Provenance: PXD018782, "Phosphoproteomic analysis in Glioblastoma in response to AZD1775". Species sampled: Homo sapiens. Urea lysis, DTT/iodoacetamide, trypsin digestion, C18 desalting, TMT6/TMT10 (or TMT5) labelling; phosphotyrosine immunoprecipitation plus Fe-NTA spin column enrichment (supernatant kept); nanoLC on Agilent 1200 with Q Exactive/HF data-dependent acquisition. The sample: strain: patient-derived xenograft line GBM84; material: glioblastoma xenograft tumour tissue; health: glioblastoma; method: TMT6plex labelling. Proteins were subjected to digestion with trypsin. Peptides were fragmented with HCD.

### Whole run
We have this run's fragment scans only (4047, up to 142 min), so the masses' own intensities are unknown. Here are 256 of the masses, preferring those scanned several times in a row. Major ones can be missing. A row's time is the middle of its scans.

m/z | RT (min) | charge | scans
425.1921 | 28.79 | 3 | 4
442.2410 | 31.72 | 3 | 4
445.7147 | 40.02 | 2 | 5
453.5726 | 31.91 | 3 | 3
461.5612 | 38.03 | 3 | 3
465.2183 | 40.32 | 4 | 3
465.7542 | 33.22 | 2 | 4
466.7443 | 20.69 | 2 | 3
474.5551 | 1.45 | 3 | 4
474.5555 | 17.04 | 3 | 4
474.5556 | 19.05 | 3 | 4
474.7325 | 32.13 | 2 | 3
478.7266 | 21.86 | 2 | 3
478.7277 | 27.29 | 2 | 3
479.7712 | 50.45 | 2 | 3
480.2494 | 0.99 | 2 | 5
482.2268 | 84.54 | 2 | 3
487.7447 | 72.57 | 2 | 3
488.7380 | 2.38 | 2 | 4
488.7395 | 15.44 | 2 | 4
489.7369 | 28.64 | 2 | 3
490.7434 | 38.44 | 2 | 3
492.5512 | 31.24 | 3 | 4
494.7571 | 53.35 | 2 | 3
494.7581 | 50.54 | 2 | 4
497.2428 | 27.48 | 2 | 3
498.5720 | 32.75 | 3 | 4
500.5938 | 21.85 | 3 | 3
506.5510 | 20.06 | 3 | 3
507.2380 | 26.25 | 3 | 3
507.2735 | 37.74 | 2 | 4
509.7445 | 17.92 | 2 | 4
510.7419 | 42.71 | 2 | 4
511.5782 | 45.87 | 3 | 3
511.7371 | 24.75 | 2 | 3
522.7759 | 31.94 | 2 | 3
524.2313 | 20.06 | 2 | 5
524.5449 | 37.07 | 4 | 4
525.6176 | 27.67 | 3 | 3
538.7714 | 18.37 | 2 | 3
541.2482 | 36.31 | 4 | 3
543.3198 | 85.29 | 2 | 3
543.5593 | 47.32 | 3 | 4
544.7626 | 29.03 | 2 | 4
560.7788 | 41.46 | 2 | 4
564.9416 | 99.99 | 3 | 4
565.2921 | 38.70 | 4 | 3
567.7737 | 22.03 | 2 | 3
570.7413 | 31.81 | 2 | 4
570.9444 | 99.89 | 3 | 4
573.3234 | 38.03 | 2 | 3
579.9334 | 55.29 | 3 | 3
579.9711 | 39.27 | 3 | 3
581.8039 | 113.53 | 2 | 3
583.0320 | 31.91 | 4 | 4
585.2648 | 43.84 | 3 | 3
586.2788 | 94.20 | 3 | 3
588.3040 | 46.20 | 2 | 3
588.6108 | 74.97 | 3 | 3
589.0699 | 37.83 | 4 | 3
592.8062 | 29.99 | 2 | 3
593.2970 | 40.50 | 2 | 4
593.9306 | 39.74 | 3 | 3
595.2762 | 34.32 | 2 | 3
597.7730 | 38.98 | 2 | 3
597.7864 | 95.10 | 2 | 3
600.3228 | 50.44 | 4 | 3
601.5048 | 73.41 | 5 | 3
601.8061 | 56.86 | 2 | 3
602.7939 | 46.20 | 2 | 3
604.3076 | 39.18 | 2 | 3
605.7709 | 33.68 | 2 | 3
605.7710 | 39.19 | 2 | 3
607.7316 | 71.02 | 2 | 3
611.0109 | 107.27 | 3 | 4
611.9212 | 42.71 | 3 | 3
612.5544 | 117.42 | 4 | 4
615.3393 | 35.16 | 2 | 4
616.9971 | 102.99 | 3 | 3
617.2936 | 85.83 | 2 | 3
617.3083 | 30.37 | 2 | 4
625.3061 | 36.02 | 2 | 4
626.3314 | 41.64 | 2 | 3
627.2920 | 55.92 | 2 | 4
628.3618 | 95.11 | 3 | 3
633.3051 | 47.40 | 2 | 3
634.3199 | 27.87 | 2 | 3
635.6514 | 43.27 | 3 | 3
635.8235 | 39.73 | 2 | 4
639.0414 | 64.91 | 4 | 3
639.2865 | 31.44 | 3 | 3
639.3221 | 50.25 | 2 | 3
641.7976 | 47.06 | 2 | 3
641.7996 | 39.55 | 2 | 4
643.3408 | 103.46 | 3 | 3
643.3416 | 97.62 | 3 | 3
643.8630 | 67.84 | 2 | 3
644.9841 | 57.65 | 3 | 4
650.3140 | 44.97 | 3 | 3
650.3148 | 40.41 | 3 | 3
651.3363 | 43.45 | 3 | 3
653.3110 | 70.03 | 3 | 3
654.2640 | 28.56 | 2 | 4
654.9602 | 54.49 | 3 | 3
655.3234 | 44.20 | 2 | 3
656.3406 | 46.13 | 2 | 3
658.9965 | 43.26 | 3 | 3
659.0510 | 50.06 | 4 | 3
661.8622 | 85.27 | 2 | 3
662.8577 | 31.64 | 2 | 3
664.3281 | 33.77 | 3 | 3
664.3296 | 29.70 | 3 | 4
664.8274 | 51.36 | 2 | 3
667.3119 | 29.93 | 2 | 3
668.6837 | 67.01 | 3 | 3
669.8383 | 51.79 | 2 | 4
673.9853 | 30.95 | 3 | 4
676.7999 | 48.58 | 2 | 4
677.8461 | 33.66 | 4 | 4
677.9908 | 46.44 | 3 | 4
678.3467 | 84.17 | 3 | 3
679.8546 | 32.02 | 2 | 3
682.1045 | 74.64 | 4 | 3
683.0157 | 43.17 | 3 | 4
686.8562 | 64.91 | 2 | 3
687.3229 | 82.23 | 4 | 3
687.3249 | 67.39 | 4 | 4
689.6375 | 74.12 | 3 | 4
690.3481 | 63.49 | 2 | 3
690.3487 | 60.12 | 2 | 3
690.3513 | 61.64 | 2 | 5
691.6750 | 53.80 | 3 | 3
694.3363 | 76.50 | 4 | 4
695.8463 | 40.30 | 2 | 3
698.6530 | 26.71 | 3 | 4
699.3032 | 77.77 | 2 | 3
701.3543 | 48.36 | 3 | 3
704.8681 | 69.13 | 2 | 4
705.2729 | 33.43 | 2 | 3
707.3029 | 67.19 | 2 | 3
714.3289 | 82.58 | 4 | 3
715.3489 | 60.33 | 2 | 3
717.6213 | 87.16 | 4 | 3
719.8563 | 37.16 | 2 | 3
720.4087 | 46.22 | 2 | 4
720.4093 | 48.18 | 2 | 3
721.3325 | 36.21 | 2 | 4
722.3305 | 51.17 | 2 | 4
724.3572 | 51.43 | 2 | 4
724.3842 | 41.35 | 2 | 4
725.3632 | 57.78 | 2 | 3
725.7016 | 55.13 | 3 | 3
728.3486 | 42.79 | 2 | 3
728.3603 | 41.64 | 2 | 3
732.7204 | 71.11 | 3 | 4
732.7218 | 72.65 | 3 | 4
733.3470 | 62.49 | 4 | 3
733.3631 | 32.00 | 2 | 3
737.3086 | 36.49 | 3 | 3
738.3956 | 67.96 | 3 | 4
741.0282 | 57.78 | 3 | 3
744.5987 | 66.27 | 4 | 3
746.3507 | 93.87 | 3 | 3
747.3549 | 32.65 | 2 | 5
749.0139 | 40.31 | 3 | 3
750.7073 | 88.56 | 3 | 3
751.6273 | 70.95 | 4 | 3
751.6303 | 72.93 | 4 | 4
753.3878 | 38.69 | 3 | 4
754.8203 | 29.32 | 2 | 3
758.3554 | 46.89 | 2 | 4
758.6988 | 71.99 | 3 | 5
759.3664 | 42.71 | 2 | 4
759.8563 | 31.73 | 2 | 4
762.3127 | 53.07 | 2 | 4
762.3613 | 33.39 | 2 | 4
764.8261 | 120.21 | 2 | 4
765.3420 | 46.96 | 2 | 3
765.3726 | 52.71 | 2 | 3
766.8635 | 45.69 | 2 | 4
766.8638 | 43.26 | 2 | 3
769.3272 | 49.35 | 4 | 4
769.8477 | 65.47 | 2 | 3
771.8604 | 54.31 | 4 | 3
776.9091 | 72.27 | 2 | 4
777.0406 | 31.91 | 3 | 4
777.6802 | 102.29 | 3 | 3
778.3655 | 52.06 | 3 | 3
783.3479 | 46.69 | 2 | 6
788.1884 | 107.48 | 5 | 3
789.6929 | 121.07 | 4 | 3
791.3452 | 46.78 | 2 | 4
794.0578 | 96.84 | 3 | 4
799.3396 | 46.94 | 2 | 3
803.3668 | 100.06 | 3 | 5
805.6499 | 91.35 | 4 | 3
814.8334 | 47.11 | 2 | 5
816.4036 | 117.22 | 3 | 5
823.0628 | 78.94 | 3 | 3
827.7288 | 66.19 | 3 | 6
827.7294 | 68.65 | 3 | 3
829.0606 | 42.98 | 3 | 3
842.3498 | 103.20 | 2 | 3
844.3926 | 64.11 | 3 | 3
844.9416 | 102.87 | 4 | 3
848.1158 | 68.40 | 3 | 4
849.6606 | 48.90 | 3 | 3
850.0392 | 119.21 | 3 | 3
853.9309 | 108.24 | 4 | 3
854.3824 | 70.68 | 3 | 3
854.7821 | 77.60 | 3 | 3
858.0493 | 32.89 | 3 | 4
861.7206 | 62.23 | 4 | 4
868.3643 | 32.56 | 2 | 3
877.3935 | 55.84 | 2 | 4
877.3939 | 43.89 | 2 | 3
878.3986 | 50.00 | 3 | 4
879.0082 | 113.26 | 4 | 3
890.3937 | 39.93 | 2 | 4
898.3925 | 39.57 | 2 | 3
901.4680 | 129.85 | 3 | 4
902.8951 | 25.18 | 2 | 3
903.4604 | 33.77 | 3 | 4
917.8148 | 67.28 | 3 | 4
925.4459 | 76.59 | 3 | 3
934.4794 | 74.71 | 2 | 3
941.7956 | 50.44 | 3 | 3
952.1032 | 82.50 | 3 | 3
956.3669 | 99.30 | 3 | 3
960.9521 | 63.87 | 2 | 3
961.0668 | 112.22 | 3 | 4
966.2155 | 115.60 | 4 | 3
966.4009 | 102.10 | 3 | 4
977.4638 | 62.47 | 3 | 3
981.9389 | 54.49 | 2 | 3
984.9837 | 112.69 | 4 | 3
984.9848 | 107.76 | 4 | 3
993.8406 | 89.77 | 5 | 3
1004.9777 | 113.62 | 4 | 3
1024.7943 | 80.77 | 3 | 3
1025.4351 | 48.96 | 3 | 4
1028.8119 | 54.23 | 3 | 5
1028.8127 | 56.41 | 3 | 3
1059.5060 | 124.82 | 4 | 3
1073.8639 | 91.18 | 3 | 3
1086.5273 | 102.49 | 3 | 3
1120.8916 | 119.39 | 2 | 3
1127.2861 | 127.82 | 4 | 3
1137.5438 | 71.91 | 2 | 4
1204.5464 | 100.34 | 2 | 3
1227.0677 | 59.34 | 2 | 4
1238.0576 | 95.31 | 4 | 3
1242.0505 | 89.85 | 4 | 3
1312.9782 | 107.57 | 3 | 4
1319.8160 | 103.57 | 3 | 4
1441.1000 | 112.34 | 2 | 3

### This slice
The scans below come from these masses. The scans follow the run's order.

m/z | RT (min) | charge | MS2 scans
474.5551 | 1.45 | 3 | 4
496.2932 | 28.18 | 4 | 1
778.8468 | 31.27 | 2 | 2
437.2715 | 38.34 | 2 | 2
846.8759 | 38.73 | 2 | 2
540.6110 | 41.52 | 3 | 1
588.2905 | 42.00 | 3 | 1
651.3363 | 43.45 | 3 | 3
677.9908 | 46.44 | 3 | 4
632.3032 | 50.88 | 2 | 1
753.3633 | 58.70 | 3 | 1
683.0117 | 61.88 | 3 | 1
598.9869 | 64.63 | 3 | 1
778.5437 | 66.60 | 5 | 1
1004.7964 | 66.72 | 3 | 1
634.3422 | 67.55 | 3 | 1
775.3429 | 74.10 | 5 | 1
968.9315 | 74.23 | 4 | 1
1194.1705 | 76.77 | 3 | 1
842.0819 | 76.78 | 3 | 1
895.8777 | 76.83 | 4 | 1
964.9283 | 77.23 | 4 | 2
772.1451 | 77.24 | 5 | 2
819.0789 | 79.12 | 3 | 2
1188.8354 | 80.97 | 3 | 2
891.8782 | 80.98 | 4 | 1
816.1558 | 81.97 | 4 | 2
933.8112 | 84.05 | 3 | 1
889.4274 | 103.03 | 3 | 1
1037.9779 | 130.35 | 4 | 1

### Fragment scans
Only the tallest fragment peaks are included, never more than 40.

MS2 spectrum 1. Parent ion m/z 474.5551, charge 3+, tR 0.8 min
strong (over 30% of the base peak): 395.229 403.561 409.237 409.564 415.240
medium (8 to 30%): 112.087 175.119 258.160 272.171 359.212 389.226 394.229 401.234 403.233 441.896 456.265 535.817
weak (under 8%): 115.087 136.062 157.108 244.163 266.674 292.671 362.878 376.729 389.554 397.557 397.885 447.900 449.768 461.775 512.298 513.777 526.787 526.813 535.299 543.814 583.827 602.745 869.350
Peak labels: no ion series assigned
Best match: unknown

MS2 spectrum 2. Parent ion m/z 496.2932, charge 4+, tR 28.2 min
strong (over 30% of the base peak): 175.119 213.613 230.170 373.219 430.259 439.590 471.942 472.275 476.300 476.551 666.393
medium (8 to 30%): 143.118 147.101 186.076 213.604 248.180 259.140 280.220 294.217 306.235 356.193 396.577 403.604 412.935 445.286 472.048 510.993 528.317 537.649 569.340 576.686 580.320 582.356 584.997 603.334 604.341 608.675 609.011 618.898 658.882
Peak labels: y1 +R (175.119), y3 +PT (373.219), y5 +PV (569.340), y6 +P (666.393), b1²⁺ +[+229.1629]-K[+229.1629] (294.217), b3³⁺ +K[+229.1629]Y[+79.9663] (396.577), b4²⁺ +E (658.882), b4³⁺ (439.590), b5³⁺ +P (471.942), y2-NH3 (259.140), y3-NH3 (356.193), cleaved tag (230.170), b5³⁺+i (472.275)
Best match: [+229.1629]-K[+229.1629]K[+229.1629]Y[+79.9663]EPPVPTR (99%)

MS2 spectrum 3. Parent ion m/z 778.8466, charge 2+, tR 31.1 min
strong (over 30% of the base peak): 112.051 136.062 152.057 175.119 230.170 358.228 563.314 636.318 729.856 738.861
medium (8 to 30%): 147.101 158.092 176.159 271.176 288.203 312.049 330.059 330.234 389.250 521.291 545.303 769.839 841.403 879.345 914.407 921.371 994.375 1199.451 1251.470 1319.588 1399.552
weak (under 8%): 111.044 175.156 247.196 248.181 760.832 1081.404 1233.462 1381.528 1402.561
Peak labels: y1 +R (175.119), y2 +I (288.203), y3 +T (389.250), y5 +SS (563.314), y7 +Y[+79.9663]D (921.371), y9 +YD (1199.451), b1 +[+229.1629]-Q (358.228), b2 +Y (521.291), b3 +D (636.318), b4 +Y[+79.9663] (879.345), b5 +D (994.375), b6 +S (1081.404), y1-NH3 (158.092), y2-NH3 (271.176), y5-H2O (545.303), b8-H2O (1251.470), a1 (330.234), precursor-H3PO4²⁺ (729.856), precursor-H2O²⁺ (769.839), cleaved tag (230.170)
Best match: [+229.1629]-QYDY[+79.9663]DSSTIR (99%)

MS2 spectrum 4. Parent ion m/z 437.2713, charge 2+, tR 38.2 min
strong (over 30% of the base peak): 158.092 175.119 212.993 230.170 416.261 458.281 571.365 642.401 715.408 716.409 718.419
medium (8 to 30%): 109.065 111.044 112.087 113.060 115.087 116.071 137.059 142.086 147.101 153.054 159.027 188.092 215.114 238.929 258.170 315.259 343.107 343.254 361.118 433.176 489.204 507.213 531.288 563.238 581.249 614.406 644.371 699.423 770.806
Peak labels: no ion series assigned
Best match: no reliable match

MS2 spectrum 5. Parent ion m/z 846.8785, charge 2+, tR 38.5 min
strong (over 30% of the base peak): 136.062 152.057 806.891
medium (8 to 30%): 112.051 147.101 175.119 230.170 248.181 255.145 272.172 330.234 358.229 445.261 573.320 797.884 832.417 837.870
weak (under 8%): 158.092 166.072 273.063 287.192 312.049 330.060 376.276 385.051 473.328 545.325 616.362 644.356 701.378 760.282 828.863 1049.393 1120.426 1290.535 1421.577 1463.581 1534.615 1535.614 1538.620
Peak labels: y1 +R (175.119), y2 +P (272.172), y6 (760.282), y9 +GMT (1049.393), y10 +A (1120.426), b1 +[+229.1629]-G (287.192), b2 +A (358.229), b3 +S (445.261), b4 +Q (573.320), b5 +A (644.356), b6 +G (701.378), b7 +M (832.417), b11 (1290.535), b12 +M (1421.577), y1-NH3 (158.092), y2-NH3 (255.145), a2 (330.234), a4 (545.325), a5 (616.362), precursor-H3PO4²⁺ (797.884), precursor-H2O²⁺ (837.870), cleaved tag (230.170)
Best match: [+229.1629]-GASQAGMTGY[+79.9663]GMPR (99%)

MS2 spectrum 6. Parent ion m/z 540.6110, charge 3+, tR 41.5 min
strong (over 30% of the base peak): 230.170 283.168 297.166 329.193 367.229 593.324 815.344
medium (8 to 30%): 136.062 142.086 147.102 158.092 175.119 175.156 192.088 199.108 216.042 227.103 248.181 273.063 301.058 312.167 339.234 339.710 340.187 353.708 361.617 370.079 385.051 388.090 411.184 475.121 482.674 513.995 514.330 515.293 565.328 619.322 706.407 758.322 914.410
Peak labels: y1 +R (175.119), y3 +PG (329.193), y5 +SV (515.293), y6 +Y[+79.9663] (758.322), y7 +G (815.344), y8 +V (914.410), b1 +[+229.1629]-H (367.229), b3 +PE (593.324), b3²⁺ (297.166), b4 +I (706.407), b4²⁺ (353.708), y1-NH3 (158.092), y3-NH3 (312.167), a1 (339.234), a3 (565.328), int PE-CO (199.108), int PE (227.103), int GY[+79.9663]-CO (273.063), int GY[+79.9663] (301.058), int PEI (340.187), int GY[+79.9663]S-H2O (370.079), int GY[+79.9663]S (388.090), imm Y(ph) (216.042), cleaved tag (230.170)
Best match: [+229.1629]-HPEIVGY[+79.9663]SVPGR (99%)

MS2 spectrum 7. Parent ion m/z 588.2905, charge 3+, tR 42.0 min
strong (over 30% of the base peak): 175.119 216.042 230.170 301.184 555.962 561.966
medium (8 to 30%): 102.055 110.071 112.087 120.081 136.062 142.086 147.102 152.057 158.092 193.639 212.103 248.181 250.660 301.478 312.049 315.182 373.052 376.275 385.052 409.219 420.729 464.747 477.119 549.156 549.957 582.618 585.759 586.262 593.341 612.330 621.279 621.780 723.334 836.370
Peak labels: y1 +R (175.119), y3 +SF (409.219), y5 +AI (593.341), y6 +Y[+79.9663] (836.370), b1²⁺ +[+229.1629]-R (193.639), b2²⁺ +N (250.660), b3²⁺ +E (315.182), b5²⁺ +PN (420.729), b7²⁺ +SY[+79.9663] (585.759), b8²⁺ +A (621.279), y1-NH3 (158.092), b3-NH3 (612.330), imm E (102.055), imm R-NH3 (112.087), imm F (120.081), imm Y(ph) (216.042), cleaved tag (230.170), b7²⁺+i (586.262), b8²⁺+i (621.780)
Best match: [+229.1629]-RNEPNSY[+79.9663]AISFR (99%)

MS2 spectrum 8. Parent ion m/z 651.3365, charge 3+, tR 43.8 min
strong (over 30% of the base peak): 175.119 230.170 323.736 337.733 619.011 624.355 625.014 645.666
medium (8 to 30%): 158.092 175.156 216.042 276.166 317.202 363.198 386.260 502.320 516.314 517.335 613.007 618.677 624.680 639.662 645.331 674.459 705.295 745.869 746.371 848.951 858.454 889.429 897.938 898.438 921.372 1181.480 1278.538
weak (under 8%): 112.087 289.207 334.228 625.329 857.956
Peak labels: y1 +R (175.119), y2 +T (276.166), y3 +S (363.198), y5 +Y[+79.9663]V (705.295), y7 +TD (921.372), y9 +PY (1181.480), y10 +P (1278.538), b1 +[+229.1629]-S (317.202), b2 +K[+229.1629] (674.459), b2²⁺ (337.733), b3²⁺ +P (386.260), b5²⁺ +PY (516.314), b7²⁺ +TD (624.355), b8²⁺ +Y[+79.9663] (745.869), y1-NH3 (158.092), a1 (289.207), precursor-H3PO4³⁺ (618.677), precursor-H2O³⁺ (645.331), imm R-NH3 (112.087), imm Y(ph) (216.042), cleaved tag (230.170), b8²⁺+i (746.371)
Best match: [+229.1629]-SK[+229.1629]PPYTDY[+79.9663]VSTR (99%)

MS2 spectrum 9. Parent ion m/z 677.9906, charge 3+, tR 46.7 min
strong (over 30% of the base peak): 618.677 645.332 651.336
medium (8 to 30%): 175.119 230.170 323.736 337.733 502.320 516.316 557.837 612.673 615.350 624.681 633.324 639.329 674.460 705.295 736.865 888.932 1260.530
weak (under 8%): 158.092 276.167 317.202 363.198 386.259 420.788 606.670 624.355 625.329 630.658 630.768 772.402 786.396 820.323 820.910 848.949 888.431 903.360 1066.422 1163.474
Compared with scan 8, the neutral mass is about 79.96 Da heavier. Recurring here: that scan's b2, b2²⁺, b3²⁺, b5²⁺, y1, y2, y3 and y5.
Peak labels: y1 +R (175.119), y2 +T (276.167), y3 +S (363.198), y5 +Y[+79.9663]V (705.295), y6 +D (820.323), b1 +[+229.1629]-S (317.202), b2 +K[+229.1629] (674.460), b2²⁺ (337.733), b3²⁺ +P (386.259), b5²⁺ +PY (516.316), y1-NH3 (158.092), y7-H3PO4 (903.360), y8-H3PO4 (1066.422), y9-H3PO4 (1163.474), y10-H3PO4 (1260.530), y10-H3PO4²⁺ (630.768), b6-H3PO4²⁺ (557.837), b7-H3PO4²⁺ (615.350), b8-H3PO4²⁺ (736.865), b9-H3PO4²⁺ (786.396), precursor-H3PO4³⁺ (645.332), cleaved tag (230.170)
Best match: [+229.1629]-SK[+229.1629]PPYT[+79.9663]DY[+79.9663]VSTR (99%)

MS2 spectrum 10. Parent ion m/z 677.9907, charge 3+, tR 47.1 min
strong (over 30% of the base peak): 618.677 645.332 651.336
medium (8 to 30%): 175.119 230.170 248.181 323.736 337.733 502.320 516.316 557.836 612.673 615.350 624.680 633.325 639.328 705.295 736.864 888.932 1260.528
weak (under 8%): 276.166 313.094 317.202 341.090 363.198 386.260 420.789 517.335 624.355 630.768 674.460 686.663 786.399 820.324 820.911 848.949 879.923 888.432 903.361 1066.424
Same precursor as scan 9 and at about the same time. Recurring here: that scan's b2²⁺, b3²⁺, b5²⁺, y1, y2, y3, y5 and y6.
Peak labels: y1 +R (175.119), y2 +T (276.166), y3 +S (363.198), y5 +Y[+79.9663]V (705.295), y6 +D (820.324), b1 +[+229.1629]-S (317.202), b2 +K[+229.1629] (674.460), b2²⁺ (337.733), b3²⁺ +P (386.260), b5²⁺ +PY (516.316), y7-H3PO4 (903.361), y8-H3PO4 (1066.424), y10-H3PO4 (1260.528), y10-H3PO4²⁺ (630.768), b6-H3PO4²⁺ (557.836), b7-H3PO4²⁺ (615.350), b8-H3PO4²⁺ (736.864), b9-H3PO4²⁺ (786.399), precursor-H3PO4³⁺ (645.332), cleaved tag (230.170)
Best match: [+229.1629]-SK[+229.1629]PPYT[+79.9663]DY[+79.9663]VSTR (99%)

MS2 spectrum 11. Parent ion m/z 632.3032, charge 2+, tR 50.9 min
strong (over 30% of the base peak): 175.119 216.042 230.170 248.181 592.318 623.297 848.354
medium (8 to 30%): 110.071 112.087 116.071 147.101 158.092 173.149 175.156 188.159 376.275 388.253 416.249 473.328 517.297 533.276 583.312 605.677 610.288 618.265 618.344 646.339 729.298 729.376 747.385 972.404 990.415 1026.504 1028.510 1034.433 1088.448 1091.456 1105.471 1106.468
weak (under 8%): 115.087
Peak labels: y1 +R (175.119), y4 +TY[+79.9663]V (618.265), y6 +TE (848.354), b1 +[+229.1629]-W (416.249), b2 +T (517.297), b3 +E (646.339), b4 +T (747.385), b5 +Y[+79.9663] (990.415), y1-NH3 (158.092), y5-H2O (729.298), b4-H2O (729.376), b5-H2O (972.404), a1 (388.253), a3 (618.344), precursor-H3PO4²⁺ (583.312), precursor-H2O²⁺ (623.297), imm R-NH3 (112.087), imm Y(ph) (216.042), cleaved tag (230.170)
Best match: [+229.1629]-WTETY[+79.9663]VR (99%)

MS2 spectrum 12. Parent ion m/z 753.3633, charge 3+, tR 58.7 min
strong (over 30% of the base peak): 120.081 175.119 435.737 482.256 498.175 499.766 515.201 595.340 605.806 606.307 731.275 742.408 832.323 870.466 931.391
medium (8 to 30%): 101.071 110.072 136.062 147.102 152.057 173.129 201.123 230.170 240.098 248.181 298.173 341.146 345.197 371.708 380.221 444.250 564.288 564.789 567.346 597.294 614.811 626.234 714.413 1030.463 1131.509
Peak labels: y1 +R (175.119), y3 +PY[+79.9663] (515.201), y5 +SE (731.275), y6 +T (832.323), y7 +V (931.391), y8 +V (1030.463), y9 +T (1131.509), b1 +[+229.1629]-D (345.197), b2 +H (482.256), b3 +L (595.340), b3²⁺ (298.173), b4 +F (742.408), b4²⁺ (371.708), b5 +Q (870.466), b5²⁺ (435.737), b6²⁺ +Q (499.766), b7²⁺ +E (564.288), b8²⁺ +T (614.811), y3-NH3 (498.175), y4-H2O (626.234), b8-H2O²⁺ (605.806), a3 (567.346), a4 (714.413), int TV-CO (173.129), int TV (201.123), imm Q (101.071), imm H (110.072), imm F (120.081), cleaved tag (230.170), b7²⁺+i (564.789), b8-H2O²⁺+i (606.307)
Best match: [+229.1629]-DHLFQQETVVTSEPY[+79.9663]R (99%)

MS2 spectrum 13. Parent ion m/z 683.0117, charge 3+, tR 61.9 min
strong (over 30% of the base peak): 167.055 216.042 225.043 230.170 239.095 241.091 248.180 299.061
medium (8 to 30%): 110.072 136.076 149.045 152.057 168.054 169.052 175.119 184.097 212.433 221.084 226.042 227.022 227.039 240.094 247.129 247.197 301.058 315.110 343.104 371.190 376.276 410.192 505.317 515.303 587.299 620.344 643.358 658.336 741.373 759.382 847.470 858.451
Peak labels: y1 +K[+229.1629] (376.276), y2 +E (505.317), y3 +D (620.344), y6 +GGL (847.470), b3 +[+229.1629]-NQD (587.299), b4 +A (658.336), b5 +T (759.382), b6 +V (858.451), b5-H2O (741.373), imm Y (136.076), imm Y(ph) (216.042), cleaved tag (230.170)
Best match: [+229.1629]-NQDATVY[+79.9663]VGGLDEK[+229.1629] (99%)

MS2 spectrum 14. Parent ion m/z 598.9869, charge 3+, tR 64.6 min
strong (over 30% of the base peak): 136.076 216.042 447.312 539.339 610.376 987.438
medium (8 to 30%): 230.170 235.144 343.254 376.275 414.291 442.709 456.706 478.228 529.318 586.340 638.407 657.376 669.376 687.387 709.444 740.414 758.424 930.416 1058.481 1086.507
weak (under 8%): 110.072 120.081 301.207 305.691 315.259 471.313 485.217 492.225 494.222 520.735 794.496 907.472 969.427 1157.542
Peak labels: y2 +K[+229.1629]A (447.312), y3 +Y (610.376), y3²⁺ (305.691), y4 +V (709.444), b1 +[+229.1629]-I (343.254), b3 +GE (529.318), b4 +G (586.340), b5 +T (687.387), b6 +Y[+79.9663] (930.416), b7 +G (987.438), b8 +V (1086.507), b5-H2O (669.376), b7-H2O (969.427), a1 (315.259), imm Y (136.076), imm Y(ph) (216.042), cleaved tag (230.170)
Best match: [+229.1629]-IGEGTY[+79.9663]GVVYK[+229.1629]A (99%)

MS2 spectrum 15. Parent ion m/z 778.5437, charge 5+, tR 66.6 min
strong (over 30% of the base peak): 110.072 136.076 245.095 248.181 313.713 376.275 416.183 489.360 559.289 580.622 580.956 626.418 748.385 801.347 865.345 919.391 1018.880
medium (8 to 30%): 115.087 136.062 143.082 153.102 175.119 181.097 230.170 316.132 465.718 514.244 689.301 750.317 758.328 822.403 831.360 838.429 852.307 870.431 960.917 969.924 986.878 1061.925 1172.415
Peak labels: y1 +K[+229.1629] (376.275), y2 +L (489.360), y3 +H (626.418), y3²⁺ (313.713), y10²⁺ (748.385), y12²⁺ +PM[+15.9949] (870.431), y12³⁺ (580.622), b4 (750.317), b5 +D (865.345), b15²⁺ (1018.880), y12-CH4SO²⁺ (838.429), b5-CH4SO (801.347), int PM[+15.9949] (245.095), int PM[+15.9949]A (316.132), imm H (110.072), imm Y (136.076), cleaved tag (230.170), y12³⁺+i (580.956)
Best match: [+229.1629]-EM[+15.9949]EDDPAGHHNEY[+79.9663]EGIPM[+15.9949]AEEYDYVHLK[+229.1629] (90%)

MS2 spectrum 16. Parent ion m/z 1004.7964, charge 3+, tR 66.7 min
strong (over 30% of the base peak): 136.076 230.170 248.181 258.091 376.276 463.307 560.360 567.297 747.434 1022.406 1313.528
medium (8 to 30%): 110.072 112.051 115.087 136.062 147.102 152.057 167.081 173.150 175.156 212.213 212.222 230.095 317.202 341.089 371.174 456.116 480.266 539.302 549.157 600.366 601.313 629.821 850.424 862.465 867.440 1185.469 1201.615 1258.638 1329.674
Peak labels: y1 +K[+229.1629] (376.276), y2 +S (463.307), y3 +H (600.366), y4 +F (747.434), y5 +D (862.465), y8 +PNQ (1201.615), y8²⁺ (601.313), y9 +G (1258.638), y9²⁺ (629.821), y10 +A (1329.674), y13²⁺ +PC[+57.0215]L (850.424), b1 +[+229.1629]-S (317.202), b2 +Y (480.266), b3 +S (567.297), b6 +PY[+79.9663]D (1022.406), b7 +Y (1185.469), b8 +Q (1313.528), a3 (539.302), int PC[+57.0215]-CO (230.095), int PC[+57.0215] (258.091), int PY[+79.9663] (341.089), int PC[+57.0215]L (371.174), int PY[+79.9663]D (456.116), imm H (110.072), imm Y (136.076), cleaved tag (230.170)
Best match: [+229.1629]-SYSPY[+79.9663]DYQPC[+57.0215]LAGPNQDFHSK[+229.1629] (99%)

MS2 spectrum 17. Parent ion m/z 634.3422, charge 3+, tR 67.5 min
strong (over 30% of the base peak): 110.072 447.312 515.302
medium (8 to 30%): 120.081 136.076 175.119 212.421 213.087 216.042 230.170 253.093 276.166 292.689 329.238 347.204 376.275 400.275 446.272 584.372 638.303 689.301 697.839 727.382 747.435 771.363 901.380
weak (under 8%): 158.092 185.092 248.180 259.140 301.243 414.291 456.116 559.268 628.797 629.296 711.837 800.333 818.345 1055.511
Peak labels: y1 +K[+229.1629] (376.275), y2 +A (447.312), y3 +H (584.372), y3²⁺ (292.689), y4 +Y (747.435), b2 +[+229.1629]-AL (414.291), b4 +Y[+79.9663]N (771.363), b7 +IGN (1055.511), imm H (110.072), imm Y (136.076), imm Y(ph) (216.042), cleaved tag (230.170)
Best match: [+229.1629]-ALY[+79.9663]NIGNVYHAK[+229.1629] (90%); else [+229.1629]-ALY[+79.9663]NLGNVYHAK[+229.1629] (10%)

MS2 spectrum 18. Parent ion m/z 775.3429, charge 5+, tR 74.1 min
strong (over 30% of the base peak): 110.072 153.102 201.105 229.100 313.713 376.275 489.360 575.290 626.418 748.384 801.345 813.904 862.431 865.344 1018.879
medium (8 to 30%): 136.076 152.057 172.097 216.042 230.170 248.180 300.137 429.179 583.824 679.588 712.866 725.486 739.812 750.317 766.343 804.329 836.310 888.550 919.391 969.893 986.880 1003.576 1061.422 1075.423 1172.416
Compared with scan 15, the neutral mass is about 16.00 Da lighter. Recurring here: scan 15's b4, b5, b15²⁺, y1, y2, y3, y3²⁺ and y10²⁺. Moved by the same mass, divided by the ion's charge: scan 15's y12²⁺ to 862.431, y12³⁺ to 575.290.
Peak labels: y1 +K[+229.1629] (376.275), y2 +L (489.360), y3 +H (626.418), y3²⁺ (313.713), y4 +V (725.486), y5 +Y (888.550), y6 +D (1003.576), y7²⁺ +Y (583.824), y9²⁺ +EE (712.866), y10²⁺ +A (748.384), y11²⁺ +M (813.904), y12²⁺ +P (862.431), y12³⁺ (575.290), b4 (750.317), b5 +D (865.344), b11²⁺ (739.812), b12²⁺ +E (804.329), b15²⁺ +Y[+79.9663]EG (1018.879), b15³⁺ (679.588), b16²⁺ +I (1075.423), b5-CH4SO (801.345), int PM-CO (201.105), int PM (229.100), int PMA (300.137), int PMAE (429.179), imm H (110.072), imm Y (136.076), imm Y(ph) (216.042), cleaved tag (230.170)
Best match: [+229.1629]-EM[+15.9949]EDDPAGHHNEY[+79.9663]EGIPMAEEYDYVHLK[+229.1629] (99%)

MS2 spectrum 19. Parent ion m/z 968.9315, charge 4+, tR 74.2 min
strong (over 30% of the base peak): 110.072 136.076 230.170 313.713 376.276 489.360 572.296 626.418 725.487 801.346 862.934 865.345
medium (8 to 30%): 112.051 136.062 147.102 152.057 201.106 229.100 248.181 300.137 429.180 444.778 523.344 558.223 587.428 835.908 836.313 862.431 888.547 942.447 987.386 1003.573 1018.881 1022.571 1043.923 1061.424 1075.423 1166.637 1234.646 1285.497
The same neutral mass as scan 18, at another charge and at about the same time. The peaks in common include that scan's y1, y2, y3, y3²⁺, y4, y5, y6 and y12²⁺.
Peak labels: y1 +K[+229.1629] (376.276), y2 +L (489.360), y3 +H (626.418), y3²⁺ (313.713), y4 +V (725.487), y5 +Y (888.547), y5²⁺ (444.778), y6 +D (1003.573), y7 +Y (1166.637), y12²⁺ (862.431), b5 (865.345), b15²⁺ (1018.881), b16²⁺ +I (1075.423), b5-CH4SO (801.346), int PM-CO (201.106), int PM (229.100), int PMA (300.137), int PMAE (429.180), int PMAEE (558.223), imm H (110.072), imm Y (136.076), cleaved tag (230.170), y12²⁺+i (862.934)
Best match: [+229.1629]-EM[+15.9949]EDDPAGHHNEY[+79.9663]EGIPMAEEYDYVHLK[+229.1629] (90%)

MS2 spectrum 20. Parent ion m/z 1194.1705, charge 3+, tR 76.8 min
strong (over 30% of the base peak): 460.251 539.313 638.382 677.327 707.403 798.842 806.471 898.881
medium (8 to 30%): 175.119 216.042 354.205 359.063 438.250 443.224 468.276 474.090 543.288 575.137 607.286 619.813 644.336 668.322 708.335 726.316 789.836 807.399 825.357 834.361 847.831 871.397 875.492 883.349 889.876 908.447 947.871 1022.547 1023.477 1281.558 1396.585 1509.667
Peak labels: y1 +R (175.119), y4 +PST (460.251), y5 +M[+15.9949] (607.286), y6 +T (708.335), y7 +Y (871.397), b2 +[+229.1629]-TH (468.276), b3 +A (539.313), b4 +V (638.382), b11²⁺ (726.316), b12²⁺ +Y[+79.9663] (847.831), b13²⁺ +A (883.349), b14²⁺ +E (947.871), y4-NH3 (443.224), y5-CH4SO (543.288), y6-CH4SO (644.336), y7-CH4SO (807.399), y8-CH4SO (908.447), y9-CH4SO (1023.477), y11-CH4SO (1281.558), y12-CH4SO (1396.585), y13-CH4SO (1509.667), b5-H3PO4 (707.403), b5-H3PO4²⁺ (354.205), b6-H3PO4 (806.471), b8-H3PO4 (1022.547), b10-H3PO4²⁺ (619.813), b11-H3PO4²⁺ (677.327), b12-H3PO4²⁺ (798.842), b13-H3PO4²⁺ (834.361), b14-H3PO4²⁺ (898.881), int DY[+79.9663] (359.063), int DDY[+79.9663] (474.090), int TDDY[+79.9663] (575.137), imm Y(ph) (216.042)
Best match: [+229.1629]-THAVS[+79.9663]VSETDDY[+79.9663]AEIIDEEDTYTM[+15.9949]PSTR (85%); else [+229.1629]-THAVSVS[+79.9663]ETDDY[+79.9663]AEIIDEEDTYTM[+15.9949]PSTR (10%)

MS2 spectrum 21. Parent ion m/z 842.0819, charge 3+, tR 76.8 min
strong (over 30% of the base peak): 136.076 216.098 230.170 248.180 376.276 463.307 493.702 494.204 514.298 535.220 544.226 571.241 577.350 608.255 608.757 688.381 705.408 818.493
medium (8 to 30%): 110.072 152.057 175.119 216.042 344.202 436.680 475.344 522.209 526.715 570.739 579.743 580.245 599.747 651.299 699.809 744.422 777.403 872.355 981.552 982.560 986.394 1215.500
Peak labels: y1 +K[+229.1629] (376.276), y2 +S (463.307), y3 +N (577.350), y4 +Q (705.408), y5 +L (818.493), y6 +Y (981.552), b2 +[+229.1629]-FH (514.298), b4 +Y[+79.9663]D (872.355), b4²⁺ (436.680), b5 +N (986.394), b5²⁺ (493.702), b6²⁺ +T (544.226), b7²⁺ +A (579.743), b8 +G (1215.500), b8²⁺ (608.255), y4-NH3 (688.381), y4-H2O²⁺ (344.202), b6-H2O²⁺ (535.220), b7-H2O²⁺ (570.739), b8-NH3²⁺ (599.747), int NT (216.098), imm H (110.072), imm Y (136.076), imm Y(ph) (216.042), cleaved tag (230.170), b7²⁺+i (580.245), b8²⁺+i (608.757), y6+i (982.560)
Best match: [+229.1629]-FHY[+79.9663]DNTAGISQYLQNSK[+229.1629] (99%)

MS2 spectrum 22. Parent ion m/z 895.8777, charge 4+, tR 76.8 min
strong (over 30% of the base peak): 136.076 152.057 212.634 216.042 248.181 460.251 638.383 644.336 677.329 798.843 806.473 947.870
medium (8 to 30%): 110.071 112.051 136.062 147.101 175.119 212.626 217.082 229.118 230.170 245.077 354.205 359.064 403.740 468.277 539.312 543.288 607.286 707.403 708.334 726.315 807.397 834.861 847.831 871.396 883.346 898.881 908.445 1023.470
The same neutral mass as scan 20, in a different charge state and at about the same time. Shared peaks include that scan's b12²⁺, b13²⁺, b14²⁺, y1, y4, y5, y6 and y7.
Peak labels: y1 +R (175.119), y4 +PST (460.251), y5 +M[+15.9949] (607.286), y6 +T (708.334), y7 +Y (871.396), b2 +[+229.1629]-TH (468.277), b3 +A (539.312), b4 +V (638.383), b11²⁺ (726.315), b12²⁺ +Y[+79.9663] (847.831), b13²⁺ +A (883.346), b14²⁺ +E (947.870), y5-CH4SO (543.288), y6-CH4SO (644.336), y7-CH4SO (807.397), y8-CH4SO (908.445), y9-CH4SO (1023.470), b5-H3PO4 (707.403), b5-H3PO4²⁺ (354.205), b6-H3PO4 (806.473), b6-H3PO4²⁺ (403.740), b11-H3PO4²⁺ (677.329), b12-H3PO4²⁺ (798.843), b14-H3PO4²⁺ (898.881), int SE (217.082), int ID (229.118), int DE (245.077), int DY[+79.9663] (359.064), imm H (110.071), imm Y (136.076), imm Y(ph) (216.042), cleaved tag (230.170)
Best match: [+229.1629]-THAVS[+79.9663]VSETDDY[+79.9663]AEIIDEEDTYTM[+15.9949]PSTR (95%)

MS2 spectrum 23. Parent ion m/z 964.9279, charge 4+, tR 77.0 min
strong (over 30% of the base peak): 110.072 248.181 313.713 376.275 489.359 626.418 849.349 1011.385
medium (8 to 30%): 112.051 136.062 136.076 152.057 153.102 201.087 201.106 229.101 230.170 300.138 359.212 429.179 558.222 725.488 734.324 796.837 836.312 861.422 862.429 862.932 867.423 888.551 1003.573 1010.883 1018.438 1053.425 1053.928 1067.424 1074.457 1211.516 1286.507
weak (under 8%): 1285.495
Against scan 18, this peptide measures about 16.00 Da lighter. Shared peaks include that scan's y1, y2, y3, y3²⁺, y4, y5, y6 and y12²⁺. Shifted by that mass, divided by the ion's charge: scan 18's b4 to 734.324, b5 to 849.349, b15²⁺ to 1010.883, b16²⁺ to 1067.424.
Peak labels: y1 +K[+229.1629] (376.275), y2 +L (489.359), y3 +H (626.418), y3²⁺ (313.713), y4 +V (725.488), y5 +Y (888.551), y6 +D (1003.573), y12²⁺ (862.429), b1 +[+229.1629]-E (359.212), b4 +MED (734.324), b5 +D (849.349), b8 +PAG (1074.457), b9 +H (1211.516), b15²⁺ (1010.883), b16²⁺ +I (1067.424), int AE (201.087), int PM-CO (201.106), int PM (229.101), int PMA (300.138), int PMAE (429.179), int PMAEE (558.222), imm H (110.072), imm Y (136.076), cleaved tag (230.170), y12²⁺+i (862.932), b15²⁺+i (1011.385)
Best match: [+229.1629]-EMEDDPAGHHNEY[+79.9663]EGIPMAEEYDYVHLK[+229.1629] (90%)

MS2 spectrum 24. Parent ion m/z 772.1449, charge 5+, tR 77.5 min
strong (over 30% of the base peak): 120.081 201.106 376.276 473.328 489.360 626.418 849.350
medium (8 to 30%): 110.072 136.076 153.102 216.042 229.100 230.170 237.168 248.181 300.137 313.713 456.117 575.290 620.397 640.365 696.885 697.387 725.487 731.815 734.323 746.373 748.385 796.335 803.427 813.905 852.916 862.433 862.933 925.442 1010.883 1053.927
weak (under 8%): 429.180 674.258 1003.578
The same neutral mass as scan 23, in a different charge state and at about the same time. The peaks in common include that scan's b15²⁺, y1, y2, y3, y3²⁺, y4, y6 and y12²⁺.
Peak labels: y1 +K[+229.1629] (376.276), y2 +L (489.360), y3 +H (626.418), y3²⁺ (313.713), y4 +V (725.487), y6 +DY (1003.578), y10²⁺ (748.385), y11²⁺ +M (813.905), y12²⁺ +P (862.433), y12³⁺ (575.290), b4 (734.323), b5 +D (849.350), b11²⁺ (731.815), b12²⁺ +E (796.335), b15²⁺ +Y[+79.9663]EG (1010.883), b15³⁺ (674.258), int PM-CO (201.106), int PM (229.100), int PMA (300.137), int PMAE (429.180), imm H (110.072), imm Y (136.076), imm Y(ph) (216.042), cleaved tag (230.170), y12²⁺+i (862.933)
Best match: [+229.1629]-EMEDDPAGHHNEY[+79.9663]EGIPMAEEYDYVHLK[+229.1629] (90%)

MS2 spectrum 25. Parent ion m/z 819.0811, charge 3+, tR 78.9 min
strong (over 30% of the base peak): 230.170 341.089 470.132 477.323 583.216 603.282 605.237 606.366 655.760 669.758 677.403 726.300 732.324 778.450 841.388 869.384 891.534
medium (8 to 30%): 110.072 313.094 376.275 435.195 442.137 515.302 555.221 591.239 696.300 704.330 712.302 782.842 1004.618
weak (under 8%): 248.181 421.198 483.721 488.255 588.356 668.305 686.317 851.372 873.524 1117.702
Peak labels: y1 +K[+229.1629] (376.275), y2 +T (477.323), y3 +E (606.366), y4 +A (677.403), y5 +T (778.450), y6 +L (891.534), y7 +L (1004.618), y8 +L (1117.702), b2 +[+229.1629]-EE (488.255), b3 +D (603.282), b4 +E (732.324), b5 +H (869.384), b5²⁺ (435.195), b6²⁺ +P (483.721), b7²⁺ +Y[+79.9663] (605.237), b8²⁺ +E (669.758), b9²⁺ +L (726.300), b10²⁺ +L (782.842), y3-H2O (588.356), y6-H2O (873.524), b5-H2O (851.372), a4 (704.330), a5 (841.388), int PY[+79.9663]-CO (313.094), int PY[+79.9663] (341.089), int PY[+79.9663]E (470.132), int PY[+79.9663]EL (583.216), int PY[+79.9663]ELL (696.300), imm H (110.072), cleaved tag (230.170)
Best match: [+229.1629]-EEDEHPY[+79.9663]ELLLTAETK[+229.1629] (90%)

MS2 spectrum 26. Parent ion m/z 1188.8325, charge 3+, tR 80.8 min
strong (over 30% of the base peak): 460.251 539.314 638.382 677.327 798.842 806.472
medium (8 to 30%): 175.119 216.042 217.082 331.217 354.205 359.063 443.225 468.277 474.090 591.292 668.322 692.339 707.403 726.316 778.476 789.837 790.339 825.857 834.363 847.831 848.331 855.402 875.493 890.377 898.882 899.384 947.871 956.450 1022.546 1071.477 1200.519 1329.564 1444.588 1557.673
Compared with scan 22, this peptide measures about 16.01 Da lighter. Recurring here: that scan's b2, b3, b4, b11²⁺, b12²⁺, b14²⁺, y1 and y4. Moved by the same mass: that scan's y5 to 591.292, y6 to 692.339, y7 to 855.402.
Peak labels: y1 +R (175.119), y4 +PST (460.251), y5 +M (591.292), y6 +T (692.339), y7 +Y (855.402), y8 +T (956.450), y9 +D (1071.477), y10 +E (1200.519), y11 +E (1329.564), y12 +D (1444.588), y13 +I (1557.673), b1 +[+229.1629]-T (331.217), b2 +H (468.277), b3 +A (539.314), b4 +V (638.382), b11²⁺ (726.316), b12²⁺ +Y[+79.9663] (847.831), b14²⁺ +AE (947.871), y4-NH3 (443.225), b5-H3PO4 (707.403), b5-H3PO4²⁺ (354.205), b6-H3PO4 (806.472), b8-H3PO4 (1022.546), b11-H3PO4²⁺ (677.327), b12-H3PO4²⁺ (798.842), b13-H3PO4²⁺ (834.363), b14-H3PO4²⁺ (898.882), int SE (217.082), int DY[+79.9663] (359.063), int DDY[+79.9663] (474.090), imm Y(ph) (216.042), b12²⁺+i (848.331), b14-H3PO4²⁺+i (899.384)
Best match: [+229.1629]-THAVS[+79.9663]VSETDDY[+79.9663]AEIIDEEDTYTMPSTR (85%); else [+229.1629]-THAVSVS[+79.9663]ETDDY[+79.9663]AEIIDEEDTYTMPSTR (10%)

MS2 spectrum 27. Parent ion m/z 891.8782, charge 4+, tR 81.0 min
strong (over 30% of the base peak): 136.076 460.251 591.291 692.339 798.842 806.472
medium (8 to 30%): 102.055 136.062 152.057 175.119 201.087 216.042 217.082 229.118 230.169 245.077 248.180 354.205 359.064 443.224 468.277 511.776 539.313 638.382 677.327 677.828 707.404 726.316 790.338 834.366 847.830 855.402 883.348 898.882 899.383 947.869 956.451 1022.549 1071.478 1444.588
The same neutral mass as scan 26, in a different charge state and at about the same time. The peaks in common include that scan's y1, y4, y5, y6, y7, y8, y9 and y12.
Peak labels: y1 +R (175.119), y4 +PST (460.251), y5 +M (591.291), y6 +T (692.339), y7 +Y (855.402), y8 +T (956.451), y9 +D (1071.478), y12 +DEE (1444.588), b2 +[+229.1629]-TH (468.277), b3 +A (539.313), b4 +V (638.382), b11²⁺ (726.316), b12²⁺ +Y[+79.9663] (847.830), b13²⁺ +A (883.348), b14²⁺ +E (947.869), y4-NH3 (443.224), b5-H3PO4 (707.404), b5-H3PO4²⁺ (354.205), b6-H3PO4 (806.472), b8-H3PO4 (1022.549), b8-H3PO4²⁺ (511.776), b11-H3PO4²⁺ (677.327), b12-H3PO4²⁺ (798.842), b13-H3PO4²⁺ (834.366), b14-H3PO4²⁺ (898.882), int AE (201.087), int SE (217.082), int ID (229.118), int DE (245.077), int DY[+79.9663] (359.064), imm E (102.055), imm Y (136.076), imm Y(ph) (216.042), cleaved tag (230.169), b11-H3PO4²⁺+i (677.828), b14-H3PO4²⁺+i (899.383)
Best match: [+229.1629]-THAVS[+79.9663]VSETDDY[+79.9663]AEIIDEEDTYTMPSTR (90%); else [+229.1629]-THAVSVS[+79.9663]ETDDY[+79.9663]AEIIDEEDTYTMPSTR (5%)

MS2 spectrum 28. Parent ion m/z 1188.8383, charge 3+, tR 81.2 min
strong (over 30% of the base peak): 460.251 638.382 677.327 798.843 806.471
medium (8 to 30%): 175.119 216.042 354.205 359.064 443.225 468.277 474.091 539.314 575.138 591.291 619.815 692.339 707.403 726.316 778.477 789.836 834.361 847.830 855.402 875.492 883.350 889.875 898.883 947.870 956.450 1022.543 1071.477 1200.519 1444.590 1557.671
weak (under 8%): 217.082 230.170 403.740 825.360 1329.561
The same neutral mass as scan 27, at another charge and at about the same time. Recurring here: scan 27's y1, y4, y5, y6, y7, y8, y9 and y12.
Peak labels: y1 +R (175.119), y4 +PST (460.251), y5 +M (591.291), y6 +T (692.339), y7 +Y (855.402), y8 +T (956.450), y9 +D (1071.477), y10 +E (1200.519), y11 +E (1329.561), y12 +D (1444.590), y13 +I (1557.671), b2 +[+229.1629]-TH (468.277), b3 +A (539.314), b4 +V (638.382), b11²⁺ (726.316), b12²⁺ +Y[+79.9663] (847.830), b13²⁺ +A (883.350), b14²⁺ +E (947.870), y4-NH3 (443.225), b5-H3PO4 (707.403), b5-H3PO4²⁺ (354.205), b6-H3PO4 (806.471), b6-H3PO4²⁺ (403.740), b8-H3PO4 (1022.543), b10-H3PO4²⁺ (619.815), b11-H3PO4²⁺ (677.327), b12-H3PO4²⁺ (798.843), b13-H3PO4²⁺ (834.361), b14-H3PO4²⁺ (898.883), int SE (217.082), int DY[+79.9663] (359.064), int DDY[+79.9663] (474.091), int TDDY[+79.9663] (575.138), imm Y(ph) (216.042), cleaved tag (230.170)
Best match: [+229.1629]-THAVS[+79.9663]VSETDDY[+79.9663]AEIIDEEDTYTMPSTR (98%)

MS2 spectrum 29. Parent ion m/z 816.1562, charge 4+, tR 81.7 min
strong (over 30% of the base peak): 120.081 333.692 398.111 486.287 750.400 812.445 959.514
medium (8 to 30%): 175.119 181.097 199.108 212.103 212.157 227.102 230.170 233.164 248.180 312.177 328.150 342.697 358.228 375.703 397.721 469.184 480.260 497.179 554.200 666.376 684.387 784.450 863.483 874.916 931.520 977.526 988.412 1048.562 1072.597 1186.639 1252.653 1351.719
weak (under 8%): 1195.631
Peak labels: y1 +R (175.119), y2 +H (312.177), y6 (750.400), y6²⁺ (375.703), y7 +L (863.483), y8 +N (977.526), y9 +A (1048.562), y10 +F (1195.631), y11 +G (1252.653), y12 +V (1351.719), y15²⁺ +PGY[+79.9663] (874.916), b1 +[+229.1629]-Q (358.228), b2 +Q (486.287), b4 +PT (684.387), b5 +Q (812.445), b6 +F (959.514), b7 +I (1072.597), b8 +N (1186.639), b4-H2O (666.376), a5 (784.450), a6 (931.520), int PT-H2O (181.097), int PT (199.108), int NP (212.103), int PE (227.102), int PET (328.150), int PGY[+79.9663] (398.111), int PGY[+79.9663]V (497.179), int PGY[+79.9663]VG (554.200), imm F (120.081), cleaved tag (230.170)
Best match: [+229.1629]-QQPTQFINPETPGY[+79.9663]VGFANLPNQVHR (95%)

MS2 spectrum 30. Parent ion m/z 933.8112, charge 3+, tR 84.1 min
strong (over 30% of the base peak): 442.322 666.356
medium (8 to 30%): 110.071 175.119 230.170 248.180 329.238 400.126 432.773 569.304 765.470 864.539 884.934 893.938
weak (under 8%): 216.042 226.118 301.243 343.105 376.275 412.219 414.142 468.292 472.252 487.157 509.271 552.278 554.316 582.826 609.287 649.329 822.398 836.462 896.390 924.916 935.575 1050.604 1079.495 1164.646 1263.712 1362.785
Peak labels: y1 +R (175.119), y4 +PAE (472.252), y5 +P (569.304), y6 +P (666.356), y8 +AV (836.462), y9 +Y[+79.9663] (1079.495), b1 +[+229.1629]-V (329.238), b2 +L (442.322), b5 +PPE (765.470), b6 +V (864.539), b7 +A (935.575), b8 +D (1050.604), b10 +GG (1164.646), b11 +V (1263.712), b12 +V (1362.785), y5-NH3 (552.278), y6-NH3 (649.329), y11-H2O²⁺ (609.287), a1 (301.243), int VY[+79.9663] (343.105), int GVY[+79.9663] (400.126), int VY[+79.9663]A (414.142), int SGVY[+79.9663] (487.157), imm Y(ph) (216.042), cleaved tag (230.170)
Best match: [+229.1629]-VLPPEVADGGVVDSGVY[+79.9663]AVPPPAER (98%)

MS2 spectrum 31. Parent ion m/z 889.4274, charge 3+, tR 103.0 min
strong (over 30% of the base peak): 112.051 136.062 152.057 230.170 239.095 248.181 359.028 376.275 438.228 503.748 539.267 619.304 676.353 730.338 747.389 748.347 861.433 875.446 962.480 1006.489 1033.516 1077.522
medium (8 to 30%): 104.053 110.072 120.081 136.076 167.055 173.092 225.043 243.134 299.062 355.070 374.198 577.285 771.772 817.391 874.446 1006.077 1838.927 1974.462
Peak labels: y1 +K[+229.1629] (376.275), y2 +Y[+79.9663] (619.304), y3 +E (748.347), y4 +L (861.433), y5 +T (962.480), y6 +A (1033.516), b3 +[+229.1629]-MSE (577.285), b4 +V (676.353), b5 +A (747.389), b6 +Q (875.446), b7 +M (1006.489), b8 +A (1077.522), y3-H2O (730.338), int AT (173.092), int LE (243.134), imm M (104.053), imm Y (136.076), cleaved tag (230.170)
Best match: [+229.1629]-MSEVAQMALEDQAATLEY[+79.9663]K[+229.1629] (90%)

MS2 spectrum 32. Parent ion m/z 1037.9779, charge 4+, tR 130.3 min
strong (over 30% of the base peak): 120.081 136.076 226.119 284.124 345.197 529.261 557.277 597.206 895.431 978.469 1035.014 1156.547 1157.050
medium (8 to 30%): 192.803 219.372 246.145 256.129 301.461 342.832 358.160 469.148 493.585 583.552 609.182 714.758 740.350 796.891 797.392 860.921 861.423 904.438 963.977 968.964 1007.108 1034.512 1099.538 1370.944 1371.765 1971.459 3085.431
Peak labels: y2 +NL (246.145), y5 +PGE (529.261), b1 +[+229.1629]-D (345.197), b3 +PD (557.277), b10²⁺ (740.350), b11²⁺ +I (796.891), b12²⁺ +Q (860.921), b13²⁺ +S (904.438), b15²⁺ +FL (1034.512), b17²⁺ +ED (1156.547), y3-NH3 (358.160), b13-H2O²⁺ (895.431), b14-H2O²⁺ (968.964), int PQ (226.119), int PGE (284.124), int PQY[+79.9663] (469.148), int PQY[+79.9663]Q (597.206), imm F (120.081), imm Y (136.076), b11²⁺+i (797.392), b12²⁺+i (861.423), b15²⁺+i (1035.014), b17²⁺+i (1157.050)
Best match: [+229.1629]-DPDERPTFEYIQSFLEDYFTATEPQY[+79.9663]QPGENL (55%); else [+229.1629]-DPDERPTFEYIQSFLEDY[+79.9663]FTATEPQYQPGENL (35%)

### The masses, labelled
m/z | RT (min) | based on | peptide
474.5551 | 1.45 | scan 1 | no label
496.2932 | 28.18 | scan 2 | [+229.1629]-K[+229.1629]K[+229.1629]Y[+79.9663]EPPVPTR
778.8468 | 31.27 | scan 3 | [+229.1629]-QYDY[+79.9663]DSSTIR
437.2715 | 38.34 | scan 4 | no label
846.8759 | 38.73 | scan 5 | [+229.1629]-GASQAGMTGY[+79.9663]GMPR
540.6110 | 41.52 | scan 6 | [+229.1629]-HPEIVGY[+79.9663]SVPGR
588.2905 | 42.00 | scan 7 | [+229.1629]-RNEPNSY[+79.9663]AISFR
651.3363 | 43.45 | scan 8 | [+229.1629]-SK[+229.1629]PPYTDY[+79.9663]VSTR
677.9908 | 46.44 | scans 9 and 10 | [+229.1629]-SK[+229.1629]PPYT[+79.9663]DY[+79.9663]VSTR
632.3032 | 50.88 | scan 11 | [+229.1629]-WTETY[+79.9663]VR
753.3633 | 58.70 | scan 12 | [+229.1629]-DHLFQQETVVTSEPY[+79.9663]R
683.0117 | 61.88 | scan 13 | [+229.1629]-NQDATVY[+79.9663]VGGLDEK[+229.1629]
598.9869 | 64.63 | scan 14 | [+229.1629]-IGEGTY[+79.9663]GVVYK[+229.1629]A
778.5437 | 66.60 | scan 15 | [+229.1629]-EM[+15.9949]EDDPAGHHNEY[+79.9663]EGIPM[+15.9949]AEEYDYVHLK[+229.1629]
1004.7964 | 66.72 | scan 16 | [+229.1629]-SYSPY[+79.9663]DYQPC[+57.0215]LAGPNQDFHSK[+229.1629]
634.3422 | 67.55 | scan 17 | [+229.1629]-ALY[+79.9663]NIGNVYHAK[+229.1629]
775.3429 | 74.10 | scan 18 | [+229.1629]-EM[+15.9949]EDDPAGHHNEY[+79.9663]EGIPMAEEYDYVHLK[+229.1629]
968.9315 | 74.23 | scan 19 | [+229.1629]-EM[+15.9949]EDDPAGHHNEY[+79.9663]EGIPMAEEYDYVHLK[+229.1629]
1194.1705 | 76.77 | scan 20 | [+229.1629]-THAVS[+79.9663]VSETDDY[+79.9663]AEIIDEEDTYTM[+15.9949]PSTR (site uncertain)
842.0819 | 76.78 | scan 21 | [+229.1629]-FHY[+79.9663]DNTAGISQYLQNSK[+229.1629]
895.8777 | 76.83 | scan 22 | [+229.1629]-THAVS[+79.9663]VSETDDY[+79.9663]AEIIDEEDTYTM[+15.9949]PSTR
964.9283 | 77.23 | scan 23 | [+229.1629]-EMEDDPAGHHNEY[+79.9663]EGIPMAEEYDYVHLK[+229.1629]
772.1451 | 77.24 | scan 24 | [+229.1629]-EMEDDPAGHHNEY[+79.9663]EGIPMAEEYDYVHLK[+229.1629]
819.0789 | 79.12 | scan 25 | [+229.1629]-EEDEHPY[+79.9663]ELLLTAETK[+229.1629]
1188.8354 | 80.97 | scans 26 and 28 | [+229.1629]-THAVS[+79.9663]VSETDDY[+79.9663]AEIIDEEDTYTMPSTR
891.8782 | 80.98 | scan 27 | [+229.1629]-THAVS[+79.9663]VSETDDY[+79.9663]AEIIDEEDTYTMPSTR (site uncertain)
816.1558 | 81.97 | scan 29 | [+229.1629]-QQPTQFINPETPGY[+79.9663]VGFANLPNQVHR
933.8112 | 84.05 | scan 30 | [+229.1629]-VLPPEVADGGVVDSGVY[+79.9663]AVPPPAER
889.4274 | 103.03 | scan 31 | [+229.1629]-MSEVAQMALEDQAATLEY[+79.9663]K[+229.1629]
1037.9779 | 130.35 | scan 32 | [+229.1629]-DPDERPTFEYIQSFLEDYFTATEPQY[+79.9663]QPGENL (site uncertain)